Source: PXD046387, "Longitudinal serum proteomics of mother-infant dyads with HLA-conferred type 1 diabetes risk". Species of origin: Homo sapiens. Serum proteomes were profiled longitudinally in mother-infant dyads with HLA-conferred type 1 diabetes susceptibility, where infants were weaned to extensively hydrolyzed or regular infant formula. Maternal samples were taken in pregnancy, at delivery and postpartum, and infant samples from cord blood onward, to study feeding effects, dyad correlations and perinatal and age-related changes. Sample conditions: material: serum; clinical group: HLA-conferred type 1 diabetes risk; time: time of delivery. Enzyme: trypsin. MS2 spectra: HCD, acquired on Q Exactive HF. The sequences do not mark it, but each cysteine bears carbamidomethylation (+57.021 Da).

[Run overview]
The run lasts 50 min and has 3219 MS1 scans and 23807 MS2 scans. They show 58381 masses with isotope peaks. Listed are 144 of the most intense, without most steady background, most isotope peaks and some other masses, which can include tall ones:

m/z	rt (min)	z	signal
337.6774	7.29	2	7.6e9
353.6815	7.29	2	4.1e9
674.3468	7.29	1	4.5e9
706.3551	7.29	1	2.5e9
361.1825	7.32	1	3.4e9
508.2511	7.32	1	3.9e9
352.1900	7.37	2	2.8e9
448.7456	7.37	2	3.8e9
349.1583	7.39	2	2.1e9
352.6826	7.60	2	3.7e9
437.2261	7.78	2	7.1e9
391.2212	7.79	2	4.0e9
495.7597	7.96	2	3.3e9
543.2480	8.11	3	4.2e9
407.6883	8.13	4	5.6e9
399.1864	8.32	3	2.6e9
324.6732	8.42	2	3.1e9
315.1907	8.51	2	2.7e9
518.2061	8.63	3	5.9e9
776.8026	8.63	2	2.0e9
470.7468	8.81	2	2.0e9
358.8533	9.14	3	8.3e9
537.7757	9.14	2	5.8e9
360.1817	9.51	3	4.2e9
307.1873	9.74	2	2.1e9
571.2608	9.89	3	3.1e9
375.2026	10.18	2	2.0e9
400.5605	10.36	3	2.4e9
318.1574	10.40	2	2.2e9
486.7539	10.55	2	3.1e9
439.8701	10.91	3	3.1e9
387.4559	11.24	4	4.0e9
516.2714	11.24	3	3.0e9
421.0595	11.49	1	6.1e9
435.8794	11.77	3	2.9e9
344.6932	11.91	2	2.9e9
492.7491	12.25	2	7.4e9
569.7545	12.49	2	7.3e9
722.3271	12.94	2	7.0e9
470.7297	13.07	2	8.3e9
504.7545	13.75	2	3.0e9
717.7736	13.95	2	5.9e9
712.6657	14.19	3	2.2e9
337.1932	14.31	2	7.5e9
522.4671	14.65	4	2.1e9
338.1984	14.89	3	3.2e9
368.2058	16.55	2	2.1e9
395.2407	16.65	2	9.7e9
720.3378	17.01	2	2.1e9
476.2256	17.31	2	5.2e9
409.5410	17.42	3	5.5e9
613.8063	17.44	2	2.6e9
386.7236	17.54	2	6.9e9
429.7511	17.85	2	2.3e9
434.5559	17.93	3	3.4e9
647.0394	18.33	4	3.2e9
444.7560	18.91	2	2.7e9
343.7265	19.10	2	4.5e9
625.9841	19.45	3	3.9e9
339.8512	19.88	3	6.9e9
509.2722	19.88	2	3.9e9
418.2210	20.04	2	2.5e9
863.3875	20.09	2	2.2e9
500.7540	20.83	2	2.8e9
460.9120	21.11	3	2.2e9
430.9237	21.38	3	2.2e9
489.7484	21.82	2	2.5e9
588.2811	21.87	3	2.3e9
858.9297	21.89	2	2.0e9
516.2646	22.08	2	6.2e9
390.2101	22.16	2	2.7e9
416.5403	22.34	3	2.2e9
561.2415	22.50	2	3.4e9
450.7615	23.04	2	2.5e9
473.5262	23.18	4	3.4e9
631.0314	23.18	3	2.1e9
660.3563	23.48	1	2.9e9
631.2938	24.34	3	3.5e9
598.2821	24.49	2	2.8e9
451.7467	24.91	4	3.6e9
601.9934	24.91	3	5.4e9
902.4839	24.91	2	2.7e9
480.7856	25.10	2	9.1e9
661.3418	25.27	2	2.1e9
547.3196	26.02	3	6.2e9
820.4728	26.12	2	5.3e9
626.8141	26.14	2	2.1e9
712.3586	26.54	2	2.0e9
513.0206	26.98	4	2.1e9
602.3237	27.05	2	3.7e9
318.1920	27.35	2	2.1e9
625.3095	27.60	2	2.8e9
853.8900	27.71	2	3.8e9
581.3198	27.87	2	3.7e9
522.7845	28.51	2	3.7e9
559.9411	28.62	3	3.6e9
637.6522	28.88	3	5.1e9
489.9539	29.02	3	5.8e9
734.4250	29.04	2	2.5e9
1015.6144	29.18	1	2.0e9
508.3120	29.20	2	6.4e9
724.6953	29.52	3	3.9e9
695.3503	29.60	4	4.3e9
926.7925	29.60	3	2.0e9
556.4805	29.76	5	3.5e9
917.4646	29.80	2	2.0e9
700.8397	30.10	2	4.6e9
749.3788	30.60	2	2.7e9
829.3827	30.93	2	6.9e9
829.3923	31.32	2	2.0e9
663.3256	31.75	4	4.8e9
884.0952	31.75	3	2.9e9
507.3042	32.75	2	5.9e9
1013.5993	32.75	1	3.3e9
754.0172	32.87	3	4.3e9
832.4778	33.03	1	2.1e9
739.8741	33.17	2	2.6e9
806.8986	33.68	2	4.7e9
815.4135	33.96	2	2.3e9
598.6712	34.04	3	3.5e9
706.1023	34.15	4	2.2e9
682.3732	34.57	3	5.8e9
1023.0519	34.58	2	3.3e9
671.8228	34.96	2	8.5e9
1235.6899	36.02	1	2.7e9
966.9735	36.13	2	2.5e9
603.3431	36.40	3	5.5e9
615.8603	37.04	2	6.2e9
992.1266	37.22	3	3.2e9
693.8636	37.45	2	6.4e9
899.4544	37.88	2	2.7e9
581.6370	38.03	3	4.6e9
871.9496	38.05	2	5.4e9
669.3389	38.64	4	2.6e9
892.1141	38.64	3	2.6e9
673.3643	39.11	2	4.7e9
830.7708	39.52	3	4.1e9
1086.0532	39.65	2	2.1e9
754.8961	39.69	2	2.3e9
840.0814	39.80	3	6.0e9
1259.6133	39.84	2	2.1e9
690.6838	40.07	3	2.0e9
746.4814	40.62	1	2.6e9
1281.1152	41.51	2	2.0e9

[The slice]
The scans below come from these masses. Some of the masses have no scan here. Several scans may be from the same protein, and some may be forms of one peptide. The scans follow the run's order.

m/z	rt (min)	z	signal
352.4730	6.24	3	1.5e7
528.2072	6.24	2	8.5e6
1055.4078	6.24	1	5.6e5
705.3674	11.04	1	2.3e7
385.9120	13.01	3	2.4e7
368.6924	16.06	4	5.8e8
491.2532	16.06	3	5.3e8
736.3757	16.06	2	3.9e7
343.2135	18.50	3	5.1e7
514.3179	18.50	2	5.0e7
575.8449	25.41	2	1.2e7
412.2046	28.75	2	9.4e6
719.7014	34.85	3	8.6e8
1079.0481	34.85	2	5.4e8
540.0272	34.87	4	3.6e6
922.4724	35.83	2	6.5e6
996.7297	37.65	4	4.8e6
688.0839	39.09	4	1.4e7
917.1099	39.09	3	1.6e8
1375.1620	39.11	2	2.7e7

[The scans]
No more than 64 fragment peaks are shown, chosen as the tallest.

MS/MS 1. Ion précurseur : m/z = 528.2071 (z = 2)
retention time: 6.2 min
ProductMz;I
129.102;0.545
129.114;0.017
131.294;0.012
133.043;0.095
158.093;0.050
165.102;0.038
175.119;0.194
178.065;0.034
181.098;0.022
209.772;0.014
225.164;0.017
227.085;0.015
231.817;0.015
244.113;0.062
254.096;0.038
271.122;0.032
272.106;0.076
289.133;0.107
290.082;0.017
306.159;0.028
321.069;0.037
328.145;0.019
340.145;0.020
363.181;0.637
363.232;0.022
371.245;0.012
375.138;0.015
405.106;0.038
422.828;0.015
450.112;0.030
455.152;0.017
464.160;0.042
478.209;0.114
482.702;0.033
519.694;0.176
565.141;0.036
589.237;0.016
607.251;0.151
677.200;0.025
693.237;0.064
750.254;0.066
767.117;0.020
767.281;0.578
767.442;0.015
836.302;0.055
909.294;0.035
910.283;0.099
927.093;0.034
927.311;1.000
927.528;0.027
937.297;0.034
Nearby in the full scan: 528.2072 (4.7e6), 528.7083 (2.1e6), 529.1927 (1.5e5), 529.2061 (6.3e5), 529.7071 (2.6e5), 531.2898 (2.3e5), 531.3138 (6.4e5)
Proposed sequence: KCCEDGMR
ID confidence: very strong, 99%
Next best: none found
What each peak is: y1+ = 175.119, y2+ = 306.159, y3+ = 363.181, y4+ = 478.209, y5+ = 607.251, y6+ = 767.281, y7+ = 927.311, y7++ = 464.160, b2+ = 289.133, b5+ = 693.237, b6+ = 750.254, y1-NH3+ = 158.093, y5-H2O+ = 589.237, y6-H2O++ = 375.138, y7-H2O+ = 909.294, y7-NH3+ = 910.283, y7-H2O++ = 455.152, b2-H2O+ = 271.122, b2-NH3+ = 272.106, precursor-NH3++ = 519.694, internal-CE = 290.082, internal-CC = 321.069, internal-CED = 405.106, internal-CCE = 450.112, internal-CCED = 565.141, immonium R = 129.114, immonium C(cam) = 133.043

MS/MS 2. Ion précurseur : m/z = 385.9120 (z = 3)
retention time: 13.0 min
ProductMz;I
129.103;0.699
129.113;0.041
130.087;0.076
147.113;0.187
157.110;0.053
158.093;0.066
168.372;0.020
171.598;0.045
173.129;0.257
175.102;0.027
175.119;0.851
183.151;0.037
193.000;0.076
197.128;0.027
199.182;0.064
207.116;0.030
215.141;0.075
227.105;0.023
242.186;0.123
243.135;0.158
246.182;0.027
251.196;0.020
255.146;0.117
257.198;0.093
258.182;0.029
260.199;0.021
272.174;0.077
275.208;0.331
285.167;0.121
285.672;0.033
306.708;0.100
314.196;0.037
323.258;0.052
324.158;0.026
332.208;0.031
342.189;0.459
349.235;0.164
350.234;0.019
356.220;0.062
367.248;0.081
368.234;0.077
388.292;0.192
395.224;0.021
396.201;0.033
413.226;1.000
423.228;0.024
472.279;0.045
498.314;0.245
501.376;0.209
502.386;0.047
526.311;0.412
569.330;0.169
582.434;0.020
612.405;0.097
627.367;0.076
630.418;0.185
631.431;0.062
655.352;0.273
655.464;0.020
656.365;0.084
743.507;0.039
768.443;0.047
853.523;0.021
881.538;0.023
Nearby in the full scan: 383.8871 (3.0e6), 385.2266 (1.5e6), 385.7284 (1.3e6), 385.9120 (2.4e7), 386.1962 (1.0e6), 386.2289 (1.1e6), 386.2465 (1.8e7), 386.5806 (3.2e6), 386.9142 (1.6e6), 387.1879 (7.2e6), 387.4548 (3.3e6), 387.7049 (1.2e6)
Proposed sequence: RQGALELIKK
ID confidence: very strong, 99%
Next best: none found
What each peak is: y1+ = 147.113, y2+ = 275.208, y3+ = 388.292, y4+ = 501.376, y5+ = 630.418, y6+ = 743.507, b2+ = 285.167, b3+ = 342.189, b3++ = 171.598, b4+ = 413.226, b4++ = 207.116, b5+ = 526.311, b6+ = 655.352, b7+ = 768.443, y1-H2O+ = 129.103, y1-NH3+ = 130.087, y2-H2O+ = 257.198, y2-NH3+ = 258.182, y5-H2O+ = 612.405, y5-H2O++ = 306.708, b4-NH3+ = 396.201, b5-NH3++ = 255.146, a1+ = 129.113, a3+ = 314.196, a5+ = 498.314, internal-LE-CO = 215.141, internal-IK = 242.186, internal-LE = 243.135, internal-LEL = 356.220

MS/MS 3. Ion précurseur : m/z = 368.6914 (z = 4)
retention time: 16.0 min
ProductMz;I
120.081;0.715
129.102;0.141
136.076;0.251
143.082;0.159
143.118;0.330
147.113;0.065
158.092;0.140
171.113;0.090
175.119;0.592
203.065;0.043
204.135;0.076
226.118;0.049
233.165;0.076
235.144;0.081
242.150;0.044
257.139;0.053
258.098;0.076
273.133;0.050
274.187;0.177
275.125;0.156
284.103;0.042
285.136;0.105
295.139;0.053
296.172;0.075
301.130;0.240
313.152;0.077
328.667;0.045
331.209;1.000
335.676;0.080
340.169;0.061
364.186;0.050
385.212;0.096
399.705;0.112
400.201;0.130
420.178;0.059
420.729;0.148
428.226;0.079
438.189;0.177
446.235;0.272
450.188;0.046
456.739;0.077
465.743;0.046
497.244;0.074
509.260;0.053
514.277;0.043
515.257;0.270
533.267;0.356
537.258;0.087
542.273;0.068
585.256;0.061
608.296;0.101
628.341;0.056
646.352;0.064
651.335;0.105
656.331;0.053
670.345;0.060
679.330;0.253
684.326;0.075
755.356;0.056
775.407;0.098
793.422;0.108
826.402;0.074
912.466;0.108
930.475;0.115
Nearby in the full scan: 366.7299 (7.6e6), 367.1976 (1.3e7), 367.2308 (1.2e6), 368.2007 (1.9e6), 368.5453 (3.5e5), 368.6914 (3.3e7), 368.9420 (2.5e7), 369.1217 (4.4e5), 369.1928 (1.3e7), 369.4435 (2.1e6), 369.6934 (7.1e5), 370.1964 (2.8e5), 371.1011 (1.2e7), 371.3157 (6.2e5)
Proposed sequence: AAVYHHFISDGVR
ID confidence: very strong, 99%
Next best: none found
What each peak is: y1+ = 175.119, y2+ = 274.187, y3+ = 331.209, y4+ = 446.235, y5+ = 533.267, y6+ = 646.352, y7+ = 793.422, y8+ = 930.475, y8++ = 465.743, b2+ = 143.082, b3+ = 242.150, b5+ = 542.273, b6+ = 679.330, b6++ = 340.169, b7+ = 826.402, y1-NH3+ = 158.092, y4-H2O+ = 428.226, y5-H2O+ = 515.257, y6-H2O+ = 628.341, y7-H2O+ = 775.407, y8-H2O+ = 912.466, y8-H2O++ = 456.739, y11-H2O++ = 656.331, a5+ = 514.277, a6+ = 651.335, precursor-H2O++++ = 364.186, internal-AV-CO = 143.118, internal-AV = 171.113, internal-SD = 203.065, internal-HF-CO = 257.139, internal-YH-CO = 273.133, internal-HH = 275.125, internal-HF = 285.136, internal-YH = 301.130, internal-YHH = 438.189, internal-VYHH = 537.258, internal-YHHF = 585.256, immonium F = 120.081, immonium Y = 136.076

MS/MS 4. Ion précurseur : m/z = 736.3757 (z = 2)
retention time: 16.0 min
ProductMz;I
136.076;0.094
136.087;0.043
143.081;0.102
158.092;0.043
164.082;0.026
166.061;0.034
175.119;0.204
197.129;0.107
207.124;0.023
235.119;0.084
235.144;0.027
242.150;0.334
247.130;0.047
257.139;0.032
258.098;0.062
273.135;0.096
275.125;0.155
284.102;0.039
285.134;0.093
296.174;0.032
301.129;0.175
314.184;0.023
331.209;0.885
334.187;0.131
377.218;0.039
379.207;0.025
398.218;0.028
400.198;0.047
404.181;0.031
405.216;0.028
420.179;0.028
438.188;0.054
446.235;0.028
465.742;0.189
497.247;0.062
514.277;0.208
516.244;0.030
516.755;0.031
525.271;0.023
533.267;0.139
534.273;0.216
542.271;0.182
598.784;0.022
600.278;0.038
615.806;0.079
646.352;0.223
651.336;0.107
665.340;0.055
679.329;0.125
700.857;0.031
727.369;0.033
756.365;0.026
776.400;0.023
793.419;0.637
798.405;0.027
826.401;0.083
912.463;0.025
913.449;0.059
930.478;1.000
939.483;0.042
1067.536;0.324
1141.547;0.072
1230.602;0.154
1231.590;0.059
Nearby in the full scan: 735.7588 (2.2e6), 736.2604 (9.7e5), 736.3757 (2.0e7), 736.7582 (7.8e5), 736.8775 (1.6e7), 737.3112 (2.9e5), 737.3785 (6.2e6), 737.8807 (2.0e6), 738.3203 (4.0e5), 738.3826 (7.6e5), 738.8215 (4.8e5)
Same neutral mass as scan 3, at another charge and at about the same time. Recurring here: that scan's y1+, y3+, y4+, y5+, y6+, y7+, y8+ and y8++.
Proposed sequence: AAVYHHFISDGVR
ID confidence: very strong, 99%
Next best: none found
What each peak is: y1+ = 175.119, y3+ = 331.209, y4+ = 446.235, y5+ = 533.267, y6+ = 646.352, y7+ = 793.419, y8+ = 930.478, y8++ = 465.742, y9+ = 1067.536, y9++ = 534.273, y10+ = 1230.602, y10++ = 615.806, y11++ = 665.340, y12++ = 700.857, b2+ = 143.081, b3+ = 242.150, b4+ = 405.216, b5+ = 542.271, b6+ = 679.329, b7+ = 826.401, b8+ = 939.483, b10+ = 1141.547, y1-NH3+ = 158.092, y3-NH3+ = 314.184, y5-NH3+ = 516.244, y7-NH3+ = 776.400, y8-H2O+ = 912.463, y8-NH3+ = 913.449, y9-H2O++ = 525.271, a4+ = 377.218, a5+ = 514.277, a6+ = 651.336, a7+ = 798.405, precursor-H2O++ = 727.369, internal-HH-CO = 247.130, internal-HF-CO = 257.139, internal-YH-CO = 273.135, internal-HH = 275.125, internal-HF = 285.134, internal-YH = 301.129, internal-HFI = 398.218, internal-VYH = 400.198, internal-YHH = 438.188, immonium Y = 136.076

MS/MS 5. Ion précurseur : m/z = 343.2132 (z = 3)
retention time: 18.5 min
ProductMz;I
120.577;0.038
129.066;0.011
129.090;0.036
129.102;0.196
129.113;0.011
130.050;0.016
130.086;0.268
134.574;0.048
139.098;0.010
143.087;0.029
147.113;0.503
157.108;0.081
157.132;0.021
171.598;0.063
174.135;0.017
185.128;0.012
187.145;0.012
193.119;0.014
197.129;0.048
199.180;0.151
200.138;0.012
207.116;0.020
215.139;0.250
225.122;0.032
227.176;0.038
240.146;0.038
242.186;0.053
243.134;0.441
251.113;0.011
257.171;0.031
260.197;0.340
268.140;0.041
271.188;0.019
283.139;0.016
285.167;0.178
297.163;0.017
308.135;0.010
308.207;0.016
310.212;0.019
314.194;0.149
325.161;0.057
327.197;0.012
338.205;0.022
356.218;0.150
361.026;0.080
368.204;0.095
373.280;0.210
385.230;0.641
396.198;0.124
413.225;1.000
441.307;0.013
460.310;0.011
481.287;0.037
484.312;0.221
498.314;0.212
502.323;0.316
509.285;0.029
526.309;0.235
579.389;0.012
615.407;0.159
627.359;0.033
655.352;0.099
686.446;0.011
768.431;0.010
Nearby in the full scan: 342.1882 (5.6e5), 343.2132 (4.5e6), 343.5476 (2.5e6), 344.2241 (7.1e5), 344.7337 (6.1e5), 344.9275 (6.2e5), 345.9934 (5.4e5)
Compared with scan 2, this peptide measures about 128.10 Da lighter. Shared peaks include scan 2's b2+, b3++, b4+, b4++, b5+, b6+, b7+ and y1+. Moved by the same mass: scan 2's y3+ to 260.197 (y2+ here), y4+ to 373.280 (y3+ here), y5+ to 502.323 (y4+ here), y6+ to 615.407 (y5+ here).
Proposed sequence: RQGALELIK
ID confidence: very strong, 99%
Next best: none found
What each peak is: y1+ = 147.113, y2+ = 260.197, y3+ = 373.280, y3++ = 187.145, y4+ = 502.323, y5+ = 615.407, y5++ = 308.207, y6+ = 686.446, b2+ = 285.167, b2++ = 143.087, b3++ = 171.598, b4+ = 413.225, b4++ = 207.116, b5+ = 526.309, b6+ = 655.352, b7+ = 768.431, y1-H2O+ = 129.102, y1-NH3+ = 130.086, y2-H2O+ = 242.186, y4-H2O+ = 484.312, b2-NH3+ = 268.140, b2-NH3++ = 134.574, b3-NH3+ = 325.161, b4-NH3+ = 396.198, b5-NH3+ = 509.285, a1+ = 129.113, a2+ = 257.171, a3+ = 314.194, a4+ = 385.230, a5+ = 498.314, a6+ = 627.359, internal-GA = 129.066, internal-AL-CO = 157.132, internal-AL = 185.128, internal-LI-CO = 199.180, internal-LE-CO = 215.139, internal-LE-H2O = 225.122, internal-LI = 227.176, internal-LE = 243.134, internal-LEL-H2O = 338.205, internal-LEL = 356.218

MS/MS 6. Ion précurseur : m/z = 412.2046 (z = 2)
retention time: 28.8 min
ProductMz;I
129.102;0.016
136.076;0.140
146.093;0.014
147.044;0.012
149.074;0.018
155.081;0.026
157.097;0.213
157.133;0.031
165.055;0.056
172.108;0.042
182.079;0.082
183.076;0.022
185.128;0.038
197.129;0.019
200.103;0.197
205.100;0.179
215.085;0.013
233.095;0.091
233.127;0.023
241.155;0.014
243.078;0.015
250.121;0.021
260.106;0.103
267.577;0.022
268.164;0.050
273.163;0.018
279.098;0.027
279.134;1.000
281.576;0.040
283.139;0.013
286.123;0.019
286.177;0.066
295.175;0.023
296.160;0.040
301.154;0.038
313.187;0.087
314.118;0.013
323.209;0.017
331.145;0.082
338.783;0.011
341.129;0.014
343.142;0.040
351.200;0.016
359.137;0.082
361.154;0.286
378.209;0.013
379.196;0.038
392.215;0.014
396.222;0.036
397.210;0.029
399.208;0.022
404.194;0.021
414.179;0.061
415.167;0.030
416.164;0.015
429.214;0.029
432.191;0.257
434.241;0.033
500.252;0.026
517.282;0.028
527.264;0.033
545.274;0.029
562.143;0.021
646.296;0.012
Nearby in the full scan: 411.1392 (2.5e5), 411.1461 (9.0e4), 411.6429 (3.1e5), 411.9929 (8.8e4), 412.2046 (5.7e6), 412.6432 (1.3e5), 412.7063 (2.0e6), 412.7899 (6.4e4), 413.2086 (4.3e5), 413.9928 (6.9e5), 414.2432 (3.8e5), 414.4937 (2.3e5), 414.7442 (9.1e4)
Proposed sequence: TMQALPY
ID confidence: strong, 95%
Next best: none found
What each peak is: y1+ = 182.079, y2+ = 279.134, y3+ = 392.215, b2+ = 233.095, b3+ = 361.154, b4+ = 432.191, b5+ = 545.274, b2-H2O+ = 215.085, b3-H2O+ = 343.142, b4-H2O+ = 414.179, b4-NH3+ = 415.167, b5-H2O+ = 527.264, a2+ = 205.100, a4+ = 404.194, a5+ = 517.282, internal-AL-CO = 157.133, internal-QA-CO = 172.108, internal-AL = 185.128, internal-QA = 200.103, internal-MQ = 260.106, internal-QAL = 313.187, internal-MQA = 331.145, immonium Y = 136.076

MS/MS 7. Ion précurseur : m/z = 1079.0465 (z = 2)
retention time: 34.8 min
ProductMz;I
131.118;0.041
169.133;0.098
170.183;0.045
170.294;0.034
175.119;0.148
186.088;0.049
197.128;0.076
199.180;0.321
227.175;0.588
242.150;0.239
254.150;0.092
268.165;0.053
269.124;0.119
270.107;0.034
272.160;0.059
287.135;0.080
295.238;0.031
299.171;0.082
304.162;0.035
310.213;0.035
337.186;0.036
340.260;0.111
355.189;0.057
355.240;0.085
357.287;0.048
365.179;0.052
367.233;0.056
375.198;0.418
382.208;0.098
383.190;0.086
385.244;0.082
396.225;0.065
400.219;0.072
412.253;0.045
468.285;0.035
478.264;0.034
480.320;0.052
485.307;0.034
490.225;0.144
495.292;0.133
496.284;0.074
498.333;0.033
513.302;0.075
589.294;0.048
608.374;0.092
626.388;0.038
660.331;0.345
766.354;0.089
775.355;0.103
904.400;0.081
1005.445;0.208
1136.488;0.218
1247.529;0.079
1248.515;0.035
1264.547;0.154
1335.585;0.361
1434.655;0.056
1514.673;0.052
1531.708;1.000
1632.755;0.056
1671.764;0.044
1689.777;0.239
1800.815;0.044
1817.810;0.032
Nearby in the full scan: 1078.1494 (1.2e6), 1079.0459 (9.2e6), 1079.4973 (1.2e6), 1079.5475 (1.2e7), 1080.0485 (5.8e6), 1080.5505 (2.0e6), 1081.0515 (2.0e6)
Proposed sequence: ILLQGTPVAQMTEDAVDAER
ID confidence: very strong, 99%
Next best: none found
What each peak is: y1+ = 175.119, y2+ = 304.162, y3+ = 375.198, y4+ = 490.225, y5+ = 589.294, y6+ = 660.331, y7+ = 775.355, y8+ = 904.400, y9+ = 1005.445, y10+ = 1136.488, y11+ = 1264.547, y12+ = 1335.585, y13+ = 1434.655, y14+ = 1531.708, y14++ = 766.354, y15+ = 1632.755, y16+ = 1689.777, b2+ = 227.175, b3+ = 340.260, b6+ = 626.388, y2-NH3+ = 287.135, y11-NH3+ = 1247.529, y14-NH3+ = 1514.673, y16-H2O+ = 1671.764, y17-NH3+ = 1800.815, b6-H2O+ = 608.374, a2+ = 199.180, internal-PV-CO = 169.133, internal-QG = 186.088, internal-PV = 197.128, internal-LQ = 242.150, internal-PVA = 268.165, internal-LQG = 299.171, internal-PVAQ = 396.225, internal-LQGT = 400.219, internal-LLQG = 412.253

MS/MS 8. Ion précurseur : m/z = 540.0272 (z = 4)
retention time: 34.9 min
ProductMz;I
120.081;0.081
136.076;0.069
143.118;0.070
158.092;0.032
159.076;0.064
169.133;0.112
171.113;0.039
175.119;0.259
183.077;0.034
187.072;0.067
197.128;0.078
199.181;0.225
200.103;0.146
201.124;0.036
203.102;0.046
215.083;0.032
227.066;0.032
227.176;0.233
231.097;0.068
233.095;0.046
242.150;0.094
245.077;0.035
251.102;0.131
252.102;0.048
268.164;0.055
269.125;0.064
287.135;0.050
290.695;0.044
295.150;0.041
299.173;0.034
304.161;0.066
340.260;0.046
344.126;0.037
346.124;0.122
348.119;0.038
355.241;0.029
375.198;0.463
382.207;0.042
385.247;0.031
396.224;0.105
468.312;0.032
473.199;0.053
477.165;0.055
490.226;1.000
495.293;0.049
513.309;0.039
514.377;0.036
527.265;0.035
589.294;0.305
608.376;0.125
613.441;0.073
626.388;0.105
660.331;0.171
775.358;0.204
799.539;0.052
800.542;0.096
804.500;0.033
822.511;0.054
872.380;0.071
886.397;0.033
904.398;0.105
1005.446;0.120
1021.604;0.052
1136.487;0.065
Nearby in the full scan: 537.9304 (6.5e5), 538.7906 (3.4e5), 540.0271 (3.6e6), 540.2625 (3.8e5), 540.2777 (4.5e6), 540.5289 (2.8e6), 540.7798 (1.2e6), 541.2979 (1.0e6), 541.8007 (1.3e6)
Same neutral mass as scan 7, at another charge and at about the same time. The peaks in common include scan 7's y3+, y4+, y5+, y6+, y7+, y8+, y9+ and y10+.
Proposed sequence: ILLQGTPVAQMTEDAVDAER
ID confidence: very strong, 99%
Next best: none found
What each peak is: y1+ = 175.119, y2+ = 304.161, y3+ = 375.198, y4+ = 490.226, y5+ = 589.294, y5++ = 295.150, y6+ = 660.331, y7+ = 775.358, y8+ = 904.398, y9+ = 1005.446, y10+ = 1136.487, b2+ = 227.176, b3+ = 340.260, b6+ = 626.388, b8+ = 822.511, b10+ = 1021.604, y1-NH3+ = 158.092, y2-NH3+ = 287.135, y4-NH3+ = 473.199, y8-H2O+ = 886.397, b6-H2O+ = 608.376, b8-H2O+ = 804.500, a2+ = 199.181, internal-VA-CO = 143.118, internal-GT = 159.076, internal-PV-CO = 169.133, internal-VA = 171.113, internal-DA = 187.072, internal-PV = 197.128, internal-AQ = 200.103, internal-TE-CO = 203.102, internal-MT-H2O = 215.083, internal-ED-H2O = 227.066, internal-TE = 231.097, internal-MT = 233.095, internal-LQ = 242.150, internal-ED = 245.077, internal-PVA = 268.164, internal-LQG = 299.173, internal-TED = 346.124, internal-PVAQ = 396.224, internal-MTED = 477.165, internal-PVAQM = 527.265

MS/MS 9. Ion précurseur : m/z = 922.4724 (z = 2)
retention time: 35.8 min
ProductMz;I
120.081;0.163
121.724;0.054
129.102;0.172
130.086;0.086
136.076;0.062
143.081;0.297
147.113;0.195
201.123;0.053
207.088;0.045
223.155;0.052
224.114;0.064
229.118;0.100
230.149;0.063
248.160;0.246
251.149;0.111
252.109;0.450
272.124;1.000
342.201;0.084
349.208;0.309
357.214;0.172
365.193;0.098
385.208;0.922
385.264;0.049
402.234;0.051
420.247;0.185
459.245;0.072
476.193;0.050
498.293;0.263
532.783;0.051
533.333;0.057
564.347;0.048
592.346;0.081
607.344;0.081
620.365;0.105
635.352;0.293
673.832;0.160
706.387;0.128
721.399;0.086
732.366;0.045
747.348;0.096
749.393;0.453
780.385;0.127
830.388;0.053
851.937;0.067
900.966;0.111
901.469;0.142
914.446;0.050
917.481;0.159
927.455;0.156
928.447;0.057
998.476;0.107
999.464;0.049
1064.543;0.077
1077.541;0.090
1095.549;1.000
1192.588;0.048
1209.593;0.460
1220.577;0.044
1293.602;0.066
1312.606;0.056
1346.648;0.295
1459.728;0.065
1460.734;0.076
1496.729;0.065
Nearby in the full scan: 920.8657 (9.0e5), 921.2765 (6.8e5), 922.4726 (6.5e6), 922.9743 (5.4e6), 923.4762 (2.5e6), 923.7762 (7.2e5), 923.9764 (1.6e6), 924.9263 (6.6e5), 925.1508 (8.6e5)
Proposed sequence: [Carbamyl]-VELLHNPAFCSLATTK
ID confidence: strong, 85%
Next best: none found
What each peak is: y1+ = 147.113, y2+ = 248.160, y3+ = 349.208, y4+ = 420.247, y5+ = 533.333, y6+ = 620.365, y7+ = 780.385, y8+ = 927.455, y10+ = 1095.549, y11+ = 1209.593, y12+ = 1346.648, y12++ = 673.832, y13+ = 1459.728, b1+ = 143.081, b2+ = 272.124, b3+ = 385.208, b4+ = 498.293, b5+ = 635.352, b6+ = 749.393, b8+ = 917.481, b8++ = 459.245, b9+ = 1064.543, b9++ = 532.783, y1-H2O+ = 129.102, y1-NH3+ = 130.086, y2-H2O+ = 230.149, y4-H2O+ = 402.234, y10-H2O+ = 1077.541, b6-NH3+ = 732.366, b11-H2O+ = 1293.602, a3+ = 357.214, a6+ = 721.399, internal-SL = 201.123, internal-LH-CO = 223.155, internal-HN-CO = 224.114, internal-LH = 251.149, internal-HN = 252.109, internal-LHN = 365.193, internal-PAFC = 476.193, immonium F = 120.081, y13+ 13C = 1460.734

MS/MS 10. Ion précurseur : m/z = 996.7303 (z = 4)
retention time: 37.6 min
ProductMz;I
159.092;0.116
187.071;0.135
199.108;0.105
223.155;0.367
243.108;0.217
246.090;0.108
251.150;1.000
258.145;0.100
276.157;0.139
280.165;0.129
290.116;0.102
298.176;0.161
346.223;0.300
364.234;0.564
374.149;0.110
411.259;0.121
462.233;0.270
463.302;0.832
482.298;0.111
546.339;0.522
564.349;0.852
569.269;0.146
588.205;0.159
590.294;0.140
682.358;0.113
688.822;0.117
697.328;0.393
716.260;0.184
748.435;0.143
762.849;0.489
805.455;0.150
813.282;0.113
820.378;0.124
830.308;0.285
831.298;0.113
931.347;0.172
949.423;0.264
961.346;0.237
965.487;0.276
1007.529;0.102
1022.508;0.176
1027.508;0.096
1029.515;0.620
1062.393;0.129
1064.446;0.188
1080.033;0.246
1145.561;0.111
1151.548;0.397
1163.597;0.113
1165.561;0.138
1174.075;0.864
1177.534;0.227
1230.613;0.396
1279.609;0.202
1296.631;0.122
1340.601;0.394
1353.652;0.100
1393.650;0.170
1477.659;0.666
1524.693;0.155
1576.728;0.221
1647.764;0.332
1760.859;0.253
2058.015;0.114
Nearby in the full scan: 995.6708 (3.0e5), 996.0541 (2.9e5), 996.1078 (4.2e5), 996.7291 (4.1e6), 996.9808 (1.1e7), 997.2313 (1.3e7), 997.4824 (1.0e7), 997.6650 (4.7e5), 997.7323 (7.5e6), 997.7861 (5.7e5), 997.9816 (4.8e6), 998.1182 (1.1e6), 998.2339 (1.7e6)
Proposed sequence: HLIVTPSGCGEQNMIGMTPTVIAVHYLDETEQWEK
ID confidence: very strong, 99%
Next best: none found
What each peak is: y2+ = 276.157, y3+ = 462.233, y4+ = 590.294, y6+ = 820.378, y7+ = 949.423, y8+ = 1064.446, y9+ = 1177.534, y10+ = 1340.601, y11+ = 1477.659, y12+ = 1576.728, y13+ = 1647.764, y14+ = 1760.859, y17+ = 2058.015, y17++ = 1029.515, y18++ = 1080.033, y19++ = 1145.561, y20++ = 1174.075, y21++ = 1230.613, b2+ = 251.150, b3+ = 364.234, b4+ = 463.302, b5+ = 564.349, b7+ = 748.435, b8+ = 805.455, b9+ = 965.487, b10+ = 1022.508, b11+ = 1151.548, b12+ = 1279.609, b13+ = 1393.650, b13++ = 697.328, b14+ = 1524.693, b14++ = 762.849, y2-H2O+ = 258.145, y20-NH3++ = 1165.561, b3-H2O+ = 346.223, b5-H2O+ = 546.339, b13-NH3++ = 688.822, a2+ = 223.155, internal-GE = 187.071, internal-TP = 199.108, internal-QN = 243.108, internal-NM = 246.090, internal-VTP-H2O = 280.165, internal-GMT = 290.116, internal-VTP = 298.176, internal-QNM = 374.149, internal-IVTP = 411.259, internal-PTVIA = 482.298, internal-PSGCGE = 588.205, immonium W = 159.092

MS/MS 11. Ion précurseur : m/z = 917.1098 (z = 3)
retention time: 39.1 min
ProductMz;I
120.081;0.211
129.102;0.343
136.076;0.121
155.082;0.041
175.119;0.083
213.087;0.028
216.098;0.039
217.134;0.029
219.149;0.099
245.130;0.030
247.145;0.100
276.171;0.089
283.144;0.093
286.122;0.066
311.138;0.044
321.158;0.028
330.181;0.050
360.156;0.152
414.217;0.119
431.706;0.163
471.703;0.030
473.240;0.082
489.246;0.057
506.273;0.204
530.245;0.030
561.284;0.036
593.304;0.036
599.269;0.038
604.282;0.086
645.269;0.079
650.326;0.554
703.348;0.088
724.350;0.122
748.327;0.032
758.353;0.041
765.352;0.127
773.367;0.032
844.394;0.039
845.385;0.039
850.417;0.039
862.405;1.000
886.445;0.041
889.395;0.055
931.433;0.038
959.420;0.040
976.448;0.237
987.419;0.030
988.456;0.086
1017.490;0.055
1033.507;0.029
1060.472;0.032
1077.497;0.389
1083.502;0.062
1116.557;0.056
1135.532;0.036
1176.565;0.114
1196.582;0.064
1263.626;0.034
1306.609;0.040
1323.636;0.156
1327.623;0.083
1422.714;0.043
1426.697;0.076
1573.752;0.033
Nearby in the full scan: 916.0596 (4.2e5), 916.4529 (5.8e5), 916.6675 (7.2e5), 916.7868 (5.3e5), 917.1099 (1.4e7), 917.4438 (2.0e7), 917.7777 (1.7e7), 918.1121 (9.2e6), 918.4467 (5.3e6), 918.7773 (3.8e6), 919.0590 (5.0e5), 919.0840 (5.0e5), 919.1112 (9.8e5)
Proposed sequence: YFKPGMPFDLMVFVTNPDGSPAYR
ID confidence: very strong, 99%
Next best: none found
What each peak is: y1+ = 175.119, y4+ = 506.273, y6+ = 650.326, y7+ = 765.352, y8+ = 862.405, y8++ = 431.706, y9+ = 976.448, y10+ = 1077.497, y11+ = 1176.565, y12+ = 1323.636, y13+ = 1422.714, b2+ = 311.138, b5+ = 593.304, b6+ = 724.350, b9+ = 1083.502, b10+ = 1196.582, b11+ = 1327.623, b12+ = 1426.697, b13+ = 1573.752, y2-NH3+ = 321.158, y4-NH3+ = 489.246, y4-NH3++ = 245.130, y7-NH3+ = 748.327, y8-H2O+ = 844.394, y8-NH3+ = 845.385, y9-NH3+ = 959.420, y10-NH3+ = 1060.472, y10-H2O++ = 530.245, y12-NH3+ = 1306.609, y13-NH3++ = 703.348, a2+ = 283.144, internal-PG = 155.082, internal-PD = 213.087, internal-TN = 216.098, internal-VF-CO = 219.149, internal-VF = 247.145, internal-FK = 276.171, internal-PGM = 286.122, internal-PFD = 360.156, internal-KPGM = 414.217, internal-PFDL = 473.240, internal-PFDLM = 604.282, internal-PGMPFD = 645.269, immonium F = 120.081, immonium Y = 136.076

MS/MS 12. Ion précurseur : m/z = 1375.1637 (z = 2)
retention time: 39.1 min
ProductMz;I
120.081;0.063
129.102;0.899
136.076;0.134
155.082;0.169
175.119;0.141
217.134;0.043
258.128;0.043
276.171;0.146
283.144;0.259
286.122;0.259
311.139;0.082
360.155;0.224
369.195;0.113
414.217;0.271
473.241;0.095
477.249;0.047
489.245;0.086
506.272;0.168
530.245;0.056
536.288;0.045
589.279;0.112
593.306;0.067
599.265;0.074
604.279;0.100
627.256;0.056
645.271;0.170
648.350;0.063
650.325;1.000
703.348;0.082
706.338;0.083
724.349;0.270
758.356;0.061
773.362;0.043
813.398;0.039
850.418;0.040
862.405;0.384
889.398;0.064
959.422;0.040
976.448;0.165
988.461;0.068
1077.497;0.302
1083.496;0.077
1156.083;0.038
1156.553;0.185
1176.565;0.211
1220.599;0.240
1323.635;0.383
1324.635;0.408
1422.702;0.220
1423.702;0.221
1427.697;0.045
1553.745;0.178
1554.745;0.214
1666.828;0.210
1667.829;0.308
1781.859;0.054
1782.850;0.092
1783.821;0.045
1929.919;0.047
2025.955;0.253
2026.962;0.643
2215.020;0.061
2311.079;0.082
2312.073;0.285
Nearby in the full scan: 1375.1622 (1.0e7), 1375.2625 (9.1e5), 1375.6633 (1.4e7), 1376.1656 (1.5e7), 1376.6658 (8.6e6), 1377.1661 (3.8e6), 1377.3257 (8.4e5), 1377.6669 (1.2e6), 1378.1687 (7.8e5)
Same neutral mass as scan 11, at another charge and at about the same time. Recurring here: that scan's y4+, y6+, y8+, y9+, y10+, y11+, y12+ and y13+.
Proposed sequence: YFKPGMPFDLMVFVTNPDGSPAYR
ID confidence: very strong, 99%
Next best: none found
What each peak is: y1+ = 175.119, y4+ = 506.272, y6+ = 650.325, y8+ = 862.405, y9+ = 976.448, y10+ = 1077.497, y11+ = 1176.565, y12+ = 1323.635, y13+ = 1422.702, y14+ = 1553.745, y15+ = 1666.828, y16+ = 1781.859, y21+ = 2311.079, b2+ = 311.139, b4+ = 536.288, b5+ = 593.306, b6+ = 724.349, b9+ = 1083.496, y4-NH3+ = 489.245, y9-NH3+ = 959.422, y13-NH3++ = 703.348, b6-H2O+ = 706.338, a2+ = 283.144, internal-PG = 155.082, internal-FK = 276.171, internal-PGM = 286.122, internal-PFD = 360.155, internal-KPGM = 414.217, internal-PFDL = 473.241, internal-MVFV = 477.249, internal-PGMPF = 530.245, internal-PFDLM = 604.279, internal-PGMPFD = 645.271, immonium F = 120.081, immonium Y = 136.076, y12+ 13C = 1324.635, y13+ 13C = 1423.702, y14+ 13C = 1554.745, y15+ 13C = 1667.829, y16+ 13C = 1782.850

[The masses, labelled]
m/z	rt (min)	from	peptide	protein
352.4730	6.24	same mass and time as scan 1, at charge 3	KCCEDGMR	C3
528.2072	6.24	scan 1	KCCEDGMR	C3
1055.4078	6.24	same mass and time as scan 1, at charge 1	KCCEDGMR	C3
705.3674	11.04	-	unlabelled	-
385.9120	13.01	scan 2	RQGALELIKK	C3
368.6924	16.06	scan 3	AAVYHHFISDGVR	C3
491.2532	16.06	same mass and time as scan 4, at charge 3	AAVYHHFISDGVR	C3
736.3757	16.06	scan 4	AAVYHHFISDGVR	C3
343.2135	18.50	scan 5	RQGALELIK	C3
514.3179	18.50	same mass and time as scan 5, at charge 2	RQGALELIK	C3
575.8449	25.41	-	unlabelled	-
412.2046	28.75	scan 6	TMQALPY	C3
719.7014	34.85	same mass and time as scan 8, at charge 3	ILLQGTPVAQMTEDAVDAER	C3
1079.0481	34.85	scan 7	ILLQGTPVAQMTEDAVDAER	C3
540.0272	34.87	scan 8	ILLQGTPVAQMTEDAVDAER	C3
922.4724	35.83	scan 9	[Carbamyl]-VELLHNPAFCSLATTK	C3
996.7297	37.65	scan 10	HLIVTPSGCGEQNMIGMTPTVIAVHYLDETEQWEK	C3
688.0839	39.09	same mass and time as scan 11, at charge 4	YFKPGMPFDLMVFVTNPDGSPAYR	C3
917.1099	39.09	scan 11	YFKPGMPFDLMVFVTNPDGSPAYR	C3
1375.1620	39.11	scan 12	YFKPGMPFDLMVFVTNPDGSPAYR	C3

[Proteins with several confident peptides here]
- Scans 1, 2, 3, 4, 5, 6, 7, 8, 9, 10, 11 and 12: 9 peptides of Complement C3 (C3, P01024). These scans cover residues 363-386, 440-446, 692-699, 864-879, 914-926, 980-999, 1002-1036 and 1042-1051 of its 1663 residues.